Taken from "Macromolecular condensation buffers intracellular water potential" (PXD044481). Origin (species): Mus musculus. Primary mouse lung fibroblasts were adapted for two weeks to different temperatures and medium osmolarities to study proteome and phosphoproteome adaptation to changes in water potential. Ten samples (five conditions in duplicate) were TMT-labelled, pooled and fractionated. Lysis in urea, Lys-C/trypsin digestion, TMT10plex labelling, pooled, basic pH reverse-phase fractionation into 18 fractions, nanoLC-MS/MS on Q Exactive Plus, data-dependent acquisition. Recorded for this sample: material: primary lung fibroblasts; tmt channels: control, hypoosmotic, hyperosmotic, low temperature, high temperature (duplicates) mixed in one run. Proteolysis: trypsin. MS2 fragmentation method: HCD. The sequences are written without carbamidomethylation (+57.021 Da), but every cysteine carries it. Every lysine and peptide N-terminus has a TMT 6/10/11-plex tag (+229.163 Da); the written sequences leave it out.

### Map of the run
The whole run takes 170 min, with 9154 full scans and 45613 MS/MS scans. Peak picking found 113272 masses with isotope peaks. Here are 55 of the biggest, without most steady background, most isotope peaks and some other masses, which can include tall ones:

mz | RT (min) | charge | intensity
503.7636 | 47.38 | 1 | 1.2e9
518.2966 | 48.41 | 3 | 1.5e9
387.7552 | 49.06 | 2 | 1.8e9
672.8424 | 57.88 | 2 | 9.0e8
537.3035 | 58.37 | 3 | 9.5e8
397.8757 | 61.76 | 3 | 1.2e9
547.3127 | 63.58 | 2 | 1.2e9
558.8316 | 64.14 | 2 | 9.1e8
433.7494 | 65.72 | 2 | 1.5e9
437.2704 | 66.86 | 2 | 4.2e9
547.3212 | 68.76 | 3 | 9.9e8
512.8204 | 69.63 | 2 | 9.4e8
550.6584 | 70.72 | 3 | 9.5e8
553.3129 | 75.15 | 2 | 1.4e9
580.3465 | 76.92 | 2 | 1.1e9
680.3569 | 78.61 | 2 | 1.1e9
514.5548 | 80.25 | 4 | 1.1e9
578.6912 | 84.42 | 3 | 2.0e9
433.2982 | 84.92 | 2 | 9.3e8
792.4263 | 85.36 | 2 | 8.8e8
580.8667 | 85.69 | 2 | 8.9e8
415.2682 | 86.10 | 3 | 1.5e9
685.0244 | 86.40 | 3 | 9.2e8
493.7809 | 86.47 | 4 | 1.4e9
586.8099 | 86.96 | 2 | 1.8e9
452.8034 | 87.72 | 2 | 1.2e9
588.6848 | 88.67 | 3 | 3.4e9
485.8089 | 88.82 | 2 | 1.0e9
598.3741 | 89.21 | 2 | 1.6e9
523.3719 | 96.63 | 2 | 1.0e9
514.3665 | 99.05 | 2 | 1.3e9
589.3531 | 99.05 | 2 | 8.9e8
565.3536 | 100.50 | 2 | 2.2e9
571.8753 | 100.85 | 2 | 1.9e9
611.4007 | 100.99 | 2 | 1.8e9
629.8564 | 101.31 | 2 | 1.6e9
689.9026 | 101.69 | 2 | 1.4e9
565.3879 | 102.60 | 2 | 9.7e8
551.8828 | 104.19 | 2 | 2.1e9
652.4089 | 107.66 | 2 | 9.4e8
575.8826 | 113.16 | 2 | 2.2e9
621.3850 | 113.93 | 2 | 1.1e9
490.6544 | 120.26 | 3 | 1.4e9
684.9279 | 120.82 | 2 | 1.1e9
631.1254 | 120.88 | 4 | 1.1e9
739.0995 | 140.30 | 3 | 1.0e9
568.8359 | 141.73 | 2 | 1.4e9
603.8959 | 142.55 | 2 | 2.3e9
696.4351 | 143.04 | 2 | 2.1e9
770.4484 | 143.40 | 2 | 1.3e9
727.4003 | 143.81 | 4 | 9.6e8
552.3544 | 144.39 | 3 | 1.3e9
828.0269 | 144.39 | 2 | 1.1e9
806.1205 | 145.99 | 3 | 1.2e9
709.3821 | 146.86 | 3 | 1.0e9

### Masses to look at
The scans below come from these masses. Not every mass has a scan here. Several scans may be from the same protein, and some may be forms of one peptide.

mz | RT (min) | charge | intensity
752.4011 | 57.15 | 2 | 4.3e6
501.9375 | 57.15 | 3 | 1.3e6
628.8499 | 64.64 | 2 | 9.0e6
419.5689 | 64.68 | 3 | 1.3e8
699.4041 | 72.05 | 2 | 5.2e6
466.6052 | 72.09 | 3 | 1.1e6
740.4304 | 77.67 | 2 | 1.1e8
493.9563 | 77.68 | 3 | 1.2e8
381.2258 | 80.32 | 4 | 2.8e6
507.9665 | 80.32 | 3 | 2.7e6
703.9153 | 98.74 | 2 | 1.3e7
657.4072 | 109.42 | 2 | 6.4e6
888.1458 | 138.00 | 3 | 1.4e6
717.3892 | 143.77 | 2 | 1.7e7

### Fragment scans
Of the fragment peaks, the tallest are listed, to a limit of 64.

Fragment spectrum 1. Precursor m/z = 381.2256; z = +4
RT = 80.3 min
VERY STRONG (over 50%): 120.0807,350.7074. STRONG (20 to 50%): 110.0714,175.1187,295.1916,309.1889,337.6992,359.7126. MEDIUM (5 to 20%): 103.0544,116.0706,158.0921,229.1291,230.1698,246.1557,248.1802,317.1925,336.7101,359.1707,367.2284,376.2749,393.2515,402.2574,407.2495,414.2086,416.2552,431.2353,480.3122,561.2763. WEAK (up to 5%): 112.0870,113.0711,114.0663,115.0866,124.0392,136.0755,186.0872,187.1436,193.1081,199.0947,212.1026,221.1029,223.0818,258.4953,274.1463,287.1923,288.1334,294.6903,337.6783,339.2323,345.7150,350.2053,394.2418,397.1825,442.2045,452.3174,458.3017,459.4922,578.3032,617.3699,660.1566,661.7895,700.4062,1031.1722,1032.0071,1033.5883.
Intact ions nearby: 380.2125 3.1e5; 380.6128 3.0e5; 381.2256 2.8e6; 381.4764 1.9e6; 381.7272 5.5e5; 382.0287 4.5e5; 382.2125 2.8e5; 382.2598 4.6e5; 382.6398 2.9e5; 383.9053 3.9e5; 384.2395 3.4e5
Fragment ions: {"imm(H)": 110.0714, "imm(R-NH3)": 112.0870, "imm(F)": 120.0807, "y1-NH3": 158.0921, "y1": 175.1187, "internal NA": 186.0872, "y2-NH3": 229.1291, "tag ion": 230.1698, "y2": 246.1557, "b3++": 309.1889, "y3": 317.1925, "a1": 339.2323, "b4-H2O++": 350.7074, "b4++": 359.7126, "b1": 367.2284, "b5-H2O++": 407.2495, "y4-NH3": 414.2086, "b5++": 416.2552, "y4": 431.2353, "a2": 452.3174, "b2": 480.3122, "y5-NH3": 561.2763, "y5": 578.3032, "b3": 617.3699, "b4-H2O": 700.4062}
Best match: HLHTLIFNAAR
Posterior probability: 99%

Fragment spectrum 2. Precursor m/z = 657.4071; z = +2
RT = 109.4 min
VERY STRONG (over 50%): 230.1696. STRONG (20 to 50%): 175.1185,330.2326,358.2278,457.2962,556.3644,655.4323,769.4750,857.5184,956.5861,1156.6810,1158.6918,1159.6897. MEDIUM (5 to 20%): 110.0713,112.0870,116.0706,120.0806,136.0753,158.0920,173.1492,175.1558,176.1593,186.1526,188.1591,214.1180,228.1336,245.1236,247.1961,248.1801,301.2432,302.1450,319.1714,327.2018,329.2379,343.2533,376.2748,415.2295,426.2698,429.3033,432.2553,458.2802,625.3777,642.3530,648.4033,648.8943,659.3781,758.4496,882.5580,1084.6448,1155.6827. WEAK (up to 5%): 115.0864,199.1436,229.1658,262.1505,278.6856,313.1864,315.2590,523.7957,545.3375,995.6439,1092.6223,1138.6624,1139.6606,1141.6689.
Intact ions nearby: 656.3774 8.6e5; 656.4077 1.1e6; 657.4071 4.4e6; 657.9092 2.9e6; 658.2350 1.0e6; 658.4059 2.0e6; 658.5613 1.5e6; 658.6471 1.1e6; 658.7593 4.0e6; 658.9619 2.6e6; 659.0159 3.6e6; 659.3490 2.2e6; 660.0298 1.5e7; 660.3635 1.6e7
Fragment ions: {"imm(R-NH3)": 112.0870, "y1-NH3": 158.0920, "y1": 175.1185, "internal VV": 199.1436, "internal VN": 214.1180, "internal NL": 228.1336, "tag ion": 230.1696, "y2-NH3": 245.1236, "y2": 262.1505, "y3-NH3": 302.1450, "internal VVN": 313.1864, "y3": 319.1714, "internal VNL": 327.2018, "a1": 330.2326, "b1": 358.2278, "y4-NH3": 415.2295, "internal VVNL": 426.2698, "a2": 429.3033, "y4": 432.2553, "b2": 457.2962, "y5": 545.3375, "b3": 556.3644, "y6-NH3": 642.3530, "p-H2O++": 648.4033, "p-NH3++": 648.8943, "b4": 655.4323, "y6": 659.3781, "y7": 758.4496, "b5": 769.4750, "y8": 857.5184, "b6": 882.5580, "y9": 956.5861, "b7": 995.6439}
Best match: QVVVNLLGSR
Posterior probability: 99%

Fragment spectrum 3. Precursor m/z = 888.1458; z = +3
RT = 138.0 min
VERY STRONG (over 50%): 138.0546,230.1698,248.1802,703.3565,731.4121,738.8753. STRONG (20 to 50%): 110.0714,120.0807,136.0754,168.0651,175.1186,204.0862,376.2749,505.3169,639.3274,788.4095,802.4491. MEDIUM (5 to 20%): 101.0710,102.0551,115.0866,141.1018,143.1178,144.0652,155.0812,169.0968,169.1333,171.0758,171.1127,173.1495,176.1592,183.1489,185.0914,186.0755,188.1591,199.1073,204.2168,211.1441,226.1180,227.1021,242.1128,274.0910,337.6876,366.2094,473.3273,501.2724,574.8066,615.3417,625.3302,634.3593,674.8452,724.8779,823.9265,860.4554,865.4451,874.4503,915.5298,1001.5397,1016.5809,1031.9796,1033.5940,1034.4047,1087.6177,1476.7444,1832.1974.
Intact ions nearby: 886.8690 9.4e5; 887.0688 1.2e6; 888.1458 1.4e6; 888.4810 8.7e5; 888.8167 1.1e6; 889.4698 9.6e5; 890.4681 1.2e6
Fragment ions: {"imm(E)": 102.0551, "imm(F)": 120.0807, "internal AP-CO": 141.1018, "internal AV-CO": 143.1178, "internal AP": 169.0968, "internal AV": 171.1127, "internal PE-CO": 199.1073, "internal PE": 227.1021, "tag ion": 230.1698, "y4++": 366.2094, "y1": 376.2749, "b7++": 501.2724, "y2": 505.3169, "b8++": 574.8066, "b4": 615.3417, "y3": 634.3593, "b9++": 639.3274, "b10++": 674.8452, "b11++": 703.3565, "y4": 731.4121, "b12++": 738.8753, "b13++": 788.4095, "y5": 802.4491, "b14++": 823.9265, "b15-H2O++": 865.4451, "b15++": 874.4503, "y6": 915.5298, "b7": 1001.5397, "y7": 1016.5809, "y8": 1087.6177, "b12": 1476.7444}
Best match: GRGDCLLFEAGAVATLAPEEK
Posterior probability: 99%

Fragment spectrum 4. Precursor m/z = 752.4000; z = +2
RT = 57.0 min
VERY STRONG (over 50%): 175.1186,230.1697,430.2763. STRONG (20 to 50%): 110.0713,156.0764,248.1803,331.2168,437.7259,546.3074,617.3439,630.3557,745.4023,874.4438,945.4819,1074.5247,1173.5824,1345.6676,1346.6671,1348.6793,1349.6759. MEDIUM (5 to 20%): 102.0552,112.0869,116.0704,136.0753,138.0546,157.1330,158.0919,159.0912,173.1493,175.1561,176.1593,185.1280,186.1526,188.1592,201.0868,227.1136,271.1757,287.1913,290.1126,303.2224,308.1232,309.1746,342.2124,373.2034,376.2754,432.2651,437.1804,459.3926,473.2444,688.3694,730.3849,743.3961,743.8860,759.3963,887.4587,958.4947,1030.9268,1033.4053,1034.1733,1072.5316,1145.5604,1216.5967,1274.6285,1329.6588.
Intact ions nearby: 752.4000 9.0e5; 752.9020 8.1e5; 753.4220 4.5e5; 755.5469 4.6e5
Fragment ions: {"imm(E)": 102.0552, "imm(R-NH3)": 112.0869, "internal AI-CO": 157.1330, "y1-NH3": 158.0919, "y1": 175.1186, "internal AI": 185.1280, "internal EA": 201.0868, "tag ion": 230.1697, "y2-NH3": 271.1757, "a1": 303.2224, "b1": 331.2168, "y3-NH3": 342.2124, "y4": 430.2763, "b2": 432.2651, "b3": 546.3074, "b4": 617.3439, "y6": 630.3557, "p-H2O++": 743.3961, "p-NH3++": 743.8860, "b5": 745.4023, "y7": 759.3963, "b6": 874.4438, "y8": 887.4587, "b7": 945.4819, "y9": 958.4947, "y10": 1072.5316, "b8": 1074.5247, "b9": 1145.5604, "y11": 1173.5824, "b10": 1216.5967}
Best match: TTNAQEAEAAIR
Posterior probability: 99%

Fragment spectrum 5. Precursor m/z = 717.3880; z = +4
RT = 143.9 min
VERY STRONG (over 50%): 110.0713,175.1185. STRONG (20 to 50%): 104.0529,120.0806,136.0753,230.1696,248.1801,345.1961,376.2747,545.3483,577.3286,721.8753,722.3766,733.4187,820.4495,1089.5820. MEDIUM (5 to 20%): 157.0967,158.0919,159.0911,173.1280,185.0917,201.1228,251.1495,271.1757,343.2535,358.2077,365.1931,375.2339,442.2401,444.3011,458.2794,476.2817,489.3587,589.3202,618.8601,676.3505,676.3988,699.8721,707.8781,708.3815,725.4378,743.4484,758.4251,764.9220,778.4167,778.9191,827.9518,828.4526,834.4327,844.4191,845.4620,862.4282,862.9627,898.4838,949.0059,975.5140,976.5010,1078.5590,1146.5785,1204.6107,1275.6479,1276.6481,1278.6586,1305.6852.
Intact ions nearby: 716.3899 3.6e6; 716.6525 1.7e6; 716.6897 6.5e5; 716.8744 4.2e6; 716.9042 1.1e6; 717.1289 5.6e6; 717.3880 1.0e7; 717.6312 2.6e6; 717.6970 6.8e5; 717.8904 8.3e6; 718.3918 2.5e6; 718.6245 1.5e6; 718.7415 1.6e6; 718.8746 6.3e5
Fragment ions: {"imm(M)": 104.0529, "imm(H)": 110.0713, "imm(Y)": 136.0753, "internal GV": 157.0967, "y1-NH3": 158.0919, "internal VT-CO": 173.1280, "y1": 175.1185, "internal VT": 201.1228, "tag ion": 230.1696, "internal HL": 251.1495, "y2-NH3": 271.1757, "b1": 343.2535, "y3-NH3": 358.2077, "internal LNH": 365.1931, "y3": 375.2339, "b2": 444.3011, "y4": 476.2817, "b3": 545.3483, "y5": 577.3286, "y6": 676.3988, "b11++": 721.8753, "b11++ M+1": 722.3766, "b5-H2O": 725.4378, "y7": 733.4187, "b5": 743.4484, "b12++": 778.4167, "b12++ M+1": 778.9191, "y8": 820.4495, "b13++": 827.9518, "b13++ M+1": 828.4526, "b14-NH3++": 862.9627, "b8": 1078.5590, "b10": 1305.6852}
Best match: LTTPTYGDLNHLVSATMSGVTTSLR isolated at M+2
Posterior probability: 90%

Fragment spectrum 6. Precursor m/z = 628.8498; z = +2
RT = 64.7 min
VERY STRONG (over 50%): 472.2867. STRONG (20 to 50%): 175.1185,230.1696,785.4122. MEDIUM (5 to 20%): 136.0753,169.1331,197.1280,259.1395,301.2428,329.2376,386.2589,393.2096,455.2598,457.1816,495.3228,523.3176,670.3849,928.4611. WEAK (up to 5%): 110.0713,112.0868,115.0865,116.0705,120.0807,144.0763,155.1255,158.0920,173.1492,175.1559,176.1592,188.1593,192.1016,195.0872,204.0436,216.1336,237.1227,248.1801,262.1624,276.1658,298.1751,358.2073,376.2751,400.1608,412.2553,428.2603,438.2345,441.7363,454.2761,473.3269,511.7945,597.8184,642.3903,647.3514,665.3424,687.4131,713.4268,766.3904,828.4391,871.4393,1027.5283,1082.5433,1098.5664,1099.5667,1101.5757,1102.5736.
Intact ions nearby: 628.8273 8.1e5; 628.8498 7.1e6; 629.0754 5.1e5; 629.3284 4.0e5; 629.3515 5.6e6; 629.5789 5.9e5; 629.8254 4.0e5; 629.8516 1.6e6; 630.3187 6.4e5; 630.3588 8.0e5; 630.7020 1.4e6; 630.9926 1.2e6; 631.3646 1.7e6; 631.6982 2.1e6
Fragment ions: {"imm(H)": 110.0713, "imm(R-NH3)": 112.0868, "imm(F)": 120.0807, "y1-NH3": 158.0920, "internal PV-CO": 169.1331, "y1": 175.1185, "internal GH": 195.0872, "internal PV": 197.1280, "tag ion": 230.1696, "y2-NH3": 259.1395, "y2": 276.1658, "internal PVT": 298.1751, "a1": 301.2428, "b1": 329.2376, "y3-NH3": 358.2073, "b2": 386.2589, "b5++": 393.2096, "internal HFD": 400.1608, "b6++": 441.7363, "y4-H2O": 454.2761, "y4-NH3": 455.2598, "internal GHFD": 457.1816, "y4": 472.2867, "a3": 495.3228, "b3": 523.3176, "a4": 642.3903, "b4": 670.3849, "b5": 785.4122, "y7": 871.4393, "y8": 928.4611}
Best match: VGHFDPVTR
Posterior probability: 99%

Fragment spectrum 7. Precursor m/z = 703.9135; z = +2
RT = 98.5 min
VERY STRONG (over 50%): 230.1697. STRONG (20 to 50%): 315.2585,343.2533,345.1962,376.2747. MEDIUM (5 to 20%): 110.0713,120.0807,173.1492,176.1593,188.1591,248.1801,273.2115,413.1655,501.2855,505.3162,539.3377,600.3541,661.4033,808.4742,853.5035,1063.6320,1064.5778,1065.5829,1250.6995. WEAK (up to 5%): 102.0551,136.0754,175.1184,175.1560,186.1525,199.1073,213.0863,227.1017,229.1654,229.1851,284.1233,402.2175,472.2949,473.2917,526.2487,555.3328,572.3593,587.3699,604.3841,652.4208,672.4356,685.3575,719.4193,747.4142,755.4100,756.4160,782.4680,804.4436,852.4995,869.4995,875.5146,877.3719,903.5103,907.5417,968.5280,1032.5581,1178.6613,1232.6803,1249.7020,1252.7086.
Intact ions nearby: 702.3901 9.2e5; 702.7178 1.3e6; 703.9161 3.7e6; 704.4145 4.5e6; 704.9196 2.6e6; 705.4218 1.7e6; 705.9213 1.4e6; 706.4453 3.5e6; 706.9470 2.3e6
Fragment ions: {"imm(E)": 102.0551, "imm(Y)": 136.0754, "tag ion": 230.1697, "internal PDA": 284.1233, "a1": 315.2585, "b1": 343.2533, "y1": 376.2747, "internal PDAE": 413.1655, "internal PDAEI": 526.2487, "y2": 539.3377, "b3": 555.3328, "y3": 652.4208, "b5": 755.4100, "y5": 852.4995, "y7": 1064.5778}
Best match: IPDAEIYK
Posterior probability: 90%

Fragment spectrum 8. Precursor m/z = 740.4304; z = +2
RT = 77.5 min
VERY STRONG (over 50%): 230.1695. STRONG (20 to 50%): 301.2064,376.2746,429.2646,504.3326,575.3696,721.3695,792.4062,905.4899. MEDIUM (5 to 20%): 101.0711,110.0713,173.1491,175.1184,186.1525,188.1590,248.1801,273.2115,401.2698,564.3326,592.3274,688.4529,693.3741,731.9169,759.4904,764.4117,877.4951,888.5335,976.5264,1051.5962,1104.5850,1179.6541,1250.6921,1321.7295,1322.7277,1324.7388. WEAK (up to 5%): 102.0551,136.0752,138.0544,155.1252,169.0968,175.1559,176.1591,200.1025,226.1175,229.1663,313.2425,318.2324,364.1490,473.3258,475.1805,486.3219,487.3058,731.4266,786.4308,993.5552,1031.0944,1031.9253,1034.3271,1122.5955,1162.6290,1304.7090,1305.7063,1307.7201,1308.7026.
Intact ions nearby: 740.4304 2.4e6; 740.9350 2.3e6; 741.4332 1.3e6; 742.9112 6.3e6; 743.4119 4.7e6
Fragment ions: {"imm(Q)": 101.0711, "imm(E)": 102.0551, "imm(Y)": 136.0752, "internal AQ": 200.1025, "tag ion": 230.1695, "a1": 273.2115, "b1": 301.2064, "internal YEA": 364.1490, "y1": 376.2746, "a2": 401.2698, "b2": 429.2646, "y2-H2O": 486.3219, "y2-NH3": 487.3058, "y2": 504.3326, "a3": 564.3326, "y3": 575.3696, "b3": 592.3274, "y4": 688.4529, "a4": 693.3741, "b4": 721.3695, "p-H2O++": 731.4266, "p-NH3++": 731.9169, "y5": 759.4904, "a5": 764.4117, "b5": 792.4062, "a6": 877.4951, "y6": 888.5335, "b6": 905.4899, "b7": 976.5264, "y7": 1051.5962, "b8": 1104.5850, "y8-NH3": 1162.6290, "y8": 1179.6541}
Best match: AQYEALAQK
Posterior probability: 99%

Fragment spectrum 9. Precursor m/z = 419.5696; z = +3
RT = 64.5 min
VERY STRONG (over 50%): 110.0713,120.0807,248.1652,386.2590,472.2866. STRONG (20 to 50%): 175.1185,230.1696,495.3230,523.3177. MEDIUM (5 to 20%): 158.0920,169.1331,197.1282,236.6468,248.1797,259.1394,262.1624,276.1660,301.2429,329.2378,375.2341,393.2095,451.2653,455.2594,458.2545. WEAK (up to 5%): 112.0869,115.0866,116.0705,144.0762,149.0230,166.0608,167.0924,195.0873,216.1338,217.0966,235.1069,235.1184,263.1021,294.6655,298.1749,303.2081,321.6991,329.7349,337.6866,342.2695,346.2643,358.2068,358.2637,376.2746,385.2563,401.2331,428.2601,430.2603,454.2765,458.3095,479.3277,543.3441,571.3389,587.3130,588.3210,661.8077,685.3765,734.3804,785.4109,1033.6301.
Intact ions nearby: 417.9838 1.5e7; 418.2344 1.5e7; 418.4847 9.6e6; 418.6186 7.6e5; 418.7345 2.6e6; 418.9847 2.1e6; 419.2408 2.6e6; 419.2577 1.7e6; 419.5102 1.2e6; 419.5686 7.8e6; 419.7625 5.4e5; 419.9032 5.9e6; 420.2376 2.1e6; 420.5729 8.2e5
The same neutral mass as scan 6, in a different charge state and at about the same time. Shared peaks include that scan's b1, b2, b3, b5, b5++, y1, y2 and y4.
Fragment ions: {"imm(H)": 110.0713, "imm(R-NH3)": 112.0869, "imm(F)": 120.0807, "y1-NH3": 158.0920, "internal GH-CO": 167.0924, "internal PV-CO": 169.1331, "y1": 175.1185, "internal GH": 195.0873, "internal PV": 197.1282, "tag ion": 230.1696, "internal FD-CO": 235.1069, "y4++": 236.6468, "y2-NH3": 259.1394, "b3++": 262.1624, "internal FD": 263.1021, "y2": 276.1660, "internal PVT": 298.1749, "a1": 301.2429, "b1": 329.2378, "y3-NH3": 358.2068, "a2": 358.2637, "y3": 375.2341, "b2": 386.2590, "b5++": 393.2095, "y4-H2O": 454.2765, "y4-NH3": 455.2594, "y4": 472.2866, "a3": 495.3230, "b3": 523.3177, "y5": 587.3130, "y6": 734.3804, "b5": 785.4109}
Best match: VGHFDPVTR
Posterior probability: 99%
Likely also present: NGGIPHYLR, 3+, precursor 419.24. Ions: b2 401.2331, y3 451.2653, b3 458.2545, b4 571.3389, y4 588.3210, y5 685.3765

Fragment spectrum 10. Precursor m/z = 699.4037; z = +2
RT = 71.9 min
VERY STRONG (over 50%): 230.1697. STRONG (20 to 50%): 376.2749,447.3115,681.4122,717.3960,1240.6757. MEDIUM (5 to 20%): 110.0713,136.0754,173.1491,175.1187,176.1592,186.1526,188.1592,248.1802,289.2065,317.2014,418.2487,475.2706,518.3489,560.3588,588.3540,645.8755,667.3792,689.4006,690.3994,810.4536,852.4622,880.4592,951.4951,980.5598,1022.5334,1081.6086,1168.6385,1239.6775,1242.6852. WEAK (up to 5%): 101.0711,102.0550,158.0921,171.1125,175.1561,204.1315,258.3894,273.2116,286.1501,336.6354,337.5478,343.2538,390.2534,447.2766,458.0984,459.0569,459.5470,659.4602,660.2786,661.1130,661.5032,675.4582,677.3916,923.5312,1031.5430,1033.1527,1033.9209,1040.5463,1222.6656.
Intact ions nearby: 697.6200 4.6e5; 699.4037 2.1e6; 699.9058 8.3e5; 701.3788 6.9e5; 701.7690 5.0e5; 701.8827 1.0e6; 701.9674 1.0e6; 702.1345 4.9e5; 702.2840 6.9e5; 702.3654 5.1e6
Fragment ions: {"imm(E)": 102.0550, "imm(Y)": 136.0754, "internal GL": 171.1125, "tag ion": 230.1697, "a1": 289.2065, "b1": 317.2014, "y1": 376.2749, "a2": 390.2534, "b2": 418.2487, "a3": 447.2766, "y2": 447.3115, "b3": 475.2706, "y3": 518.3489, "a4": 560.3588, "b4": 588.3540, "y4": 681.4122, "a5": 689.4006, "p-H2O++": 690.3994, "b5": 717.3960, "y5": 810.4536, "a6": 852.4622, "b6": 880.4592, "y6": 923.5312, "b7": 951.4951, "y7": 980.5598, "b8": 1022.5334, "y8": 1081.6086}
Best match: STGLEYAAK
Posterior probability: 99%

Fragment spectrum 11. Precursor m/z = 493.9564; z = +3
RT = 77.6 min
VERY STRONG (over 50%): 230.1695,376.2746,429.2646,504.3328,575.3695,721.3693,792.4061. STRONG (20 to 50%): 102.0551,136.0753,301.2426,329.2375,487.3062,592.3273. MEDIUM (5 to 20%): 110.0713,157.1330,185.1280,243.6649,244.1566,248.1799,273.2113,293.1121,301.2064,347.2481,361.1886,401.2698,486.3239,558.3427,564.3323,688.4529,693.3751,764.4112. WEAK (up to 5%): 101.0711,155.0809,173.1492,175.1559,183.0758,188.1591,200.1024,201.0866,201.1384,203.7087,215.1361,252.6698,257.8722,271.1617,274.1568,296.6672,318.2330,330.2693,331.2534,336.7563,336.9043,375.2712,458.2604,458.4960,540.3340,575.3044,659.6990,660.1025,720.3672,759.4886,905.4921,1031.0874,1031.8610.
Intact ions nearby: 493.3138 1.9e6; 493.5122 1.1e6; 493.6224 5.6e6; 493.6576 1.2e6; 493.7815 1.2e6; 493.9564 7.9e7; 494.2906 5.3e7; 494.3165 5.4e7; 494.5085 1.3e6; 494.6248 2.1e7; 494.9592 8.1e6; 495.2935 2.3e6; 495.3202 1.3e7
Same neutral mass as scan 8, at another charge and at about the same time. The peaks in common include that scan's b4, b5, b6, y1, y2, y3, y4 and y5.
Fragment ions: {"imm(Q)": 101.0711, "imm(E)": 102.0551, "imm(Y)": 136.0753, "internal AL-CO": 157.1330, "internal EA-H2O": 183.0758, "internal AL": 185.1280, "internal AQ": 200.1024, "internal EA": 201.0866, "tag ion": 230.1695, "y2-NH3++": 244.1566, "y2++": 252.6698, "a1": 273.2113, "internal YE": 293.1121, "b1": 301.2064, "y1": 376.2746, "a2": 401.2698, "b2": 429.2646, "y2-H2O": 486.3239, "y2-NH3": 487.3062, "y2": 504.3328, "y3-NH3": 558.3427, "a3": 564.3323, "b3-NH3": 575.3044, "y3": 575.3695, "b3": 592.3273, "y4": 688.4529, "a4": 693.3751, "b4": 721.3693, "y5": 759.4886, "a5": 764.4112, "b5": 792.4061, "b6": 905.4921}
Best match: AQYEALAQK
Posterior probability: 99%

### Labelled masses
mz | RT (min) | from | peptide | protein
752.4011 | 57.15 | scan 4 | TTNAQEAEAAIR | Synj2
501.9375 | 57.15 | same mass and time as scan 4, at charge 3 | TTNAQEAEAAIR | Synj2
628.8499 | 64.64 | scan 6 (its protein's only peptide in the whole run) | VGHFDPVTR | Stub1 (rests on one peptide)
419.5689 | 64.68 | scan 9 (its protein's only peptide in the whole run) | VGHFDPVTR | Stub1 (rests on one peptide)
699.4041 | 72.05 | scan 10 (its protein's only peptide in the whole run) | STGLEYAAK | Dapk2 (rests on one peptide)
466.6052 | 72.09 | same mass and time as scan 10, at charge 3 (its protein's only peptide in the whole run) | STGLEYAAK | Dapk2 (rests on one peptide)
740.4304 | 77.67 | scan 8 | AQYEALAQK | Krt18 (or a close relative)
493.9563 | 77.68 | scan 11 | AQYEALAQK | Krt18 (or a close relative)
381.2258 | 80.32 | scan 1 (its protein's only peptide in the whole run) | HLHTLIFNAAR | Nt5dc3 (rests on one peptide)
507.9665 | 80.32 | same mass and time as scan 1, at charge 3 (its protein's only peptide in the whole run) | HLHTLIFNAAR | Nt5dc3 (rests on one peptide)
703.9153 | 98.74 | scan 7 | IPDAEIYK | Synj2
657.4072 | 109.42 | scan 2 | QVVVNLLGSR | Synj2
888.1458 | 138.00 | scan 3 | GRGDCLLFEAGAVATLAPEEK | Synj2
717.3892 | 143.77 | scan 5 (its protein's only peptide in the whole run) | LTTPTYGDLNHLVSATMSGVTTSLR isolated at M+2 | Tubb6 (rests on one peptide)

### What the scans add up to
- Scans 2, 3, 4 and 7: 4 peptides of Synaptojanin-2 (Synj2, Q9D2G5). These scans cover residues 27-47, 91-98, 298-307 and 1123-1134 of its 1434 residues.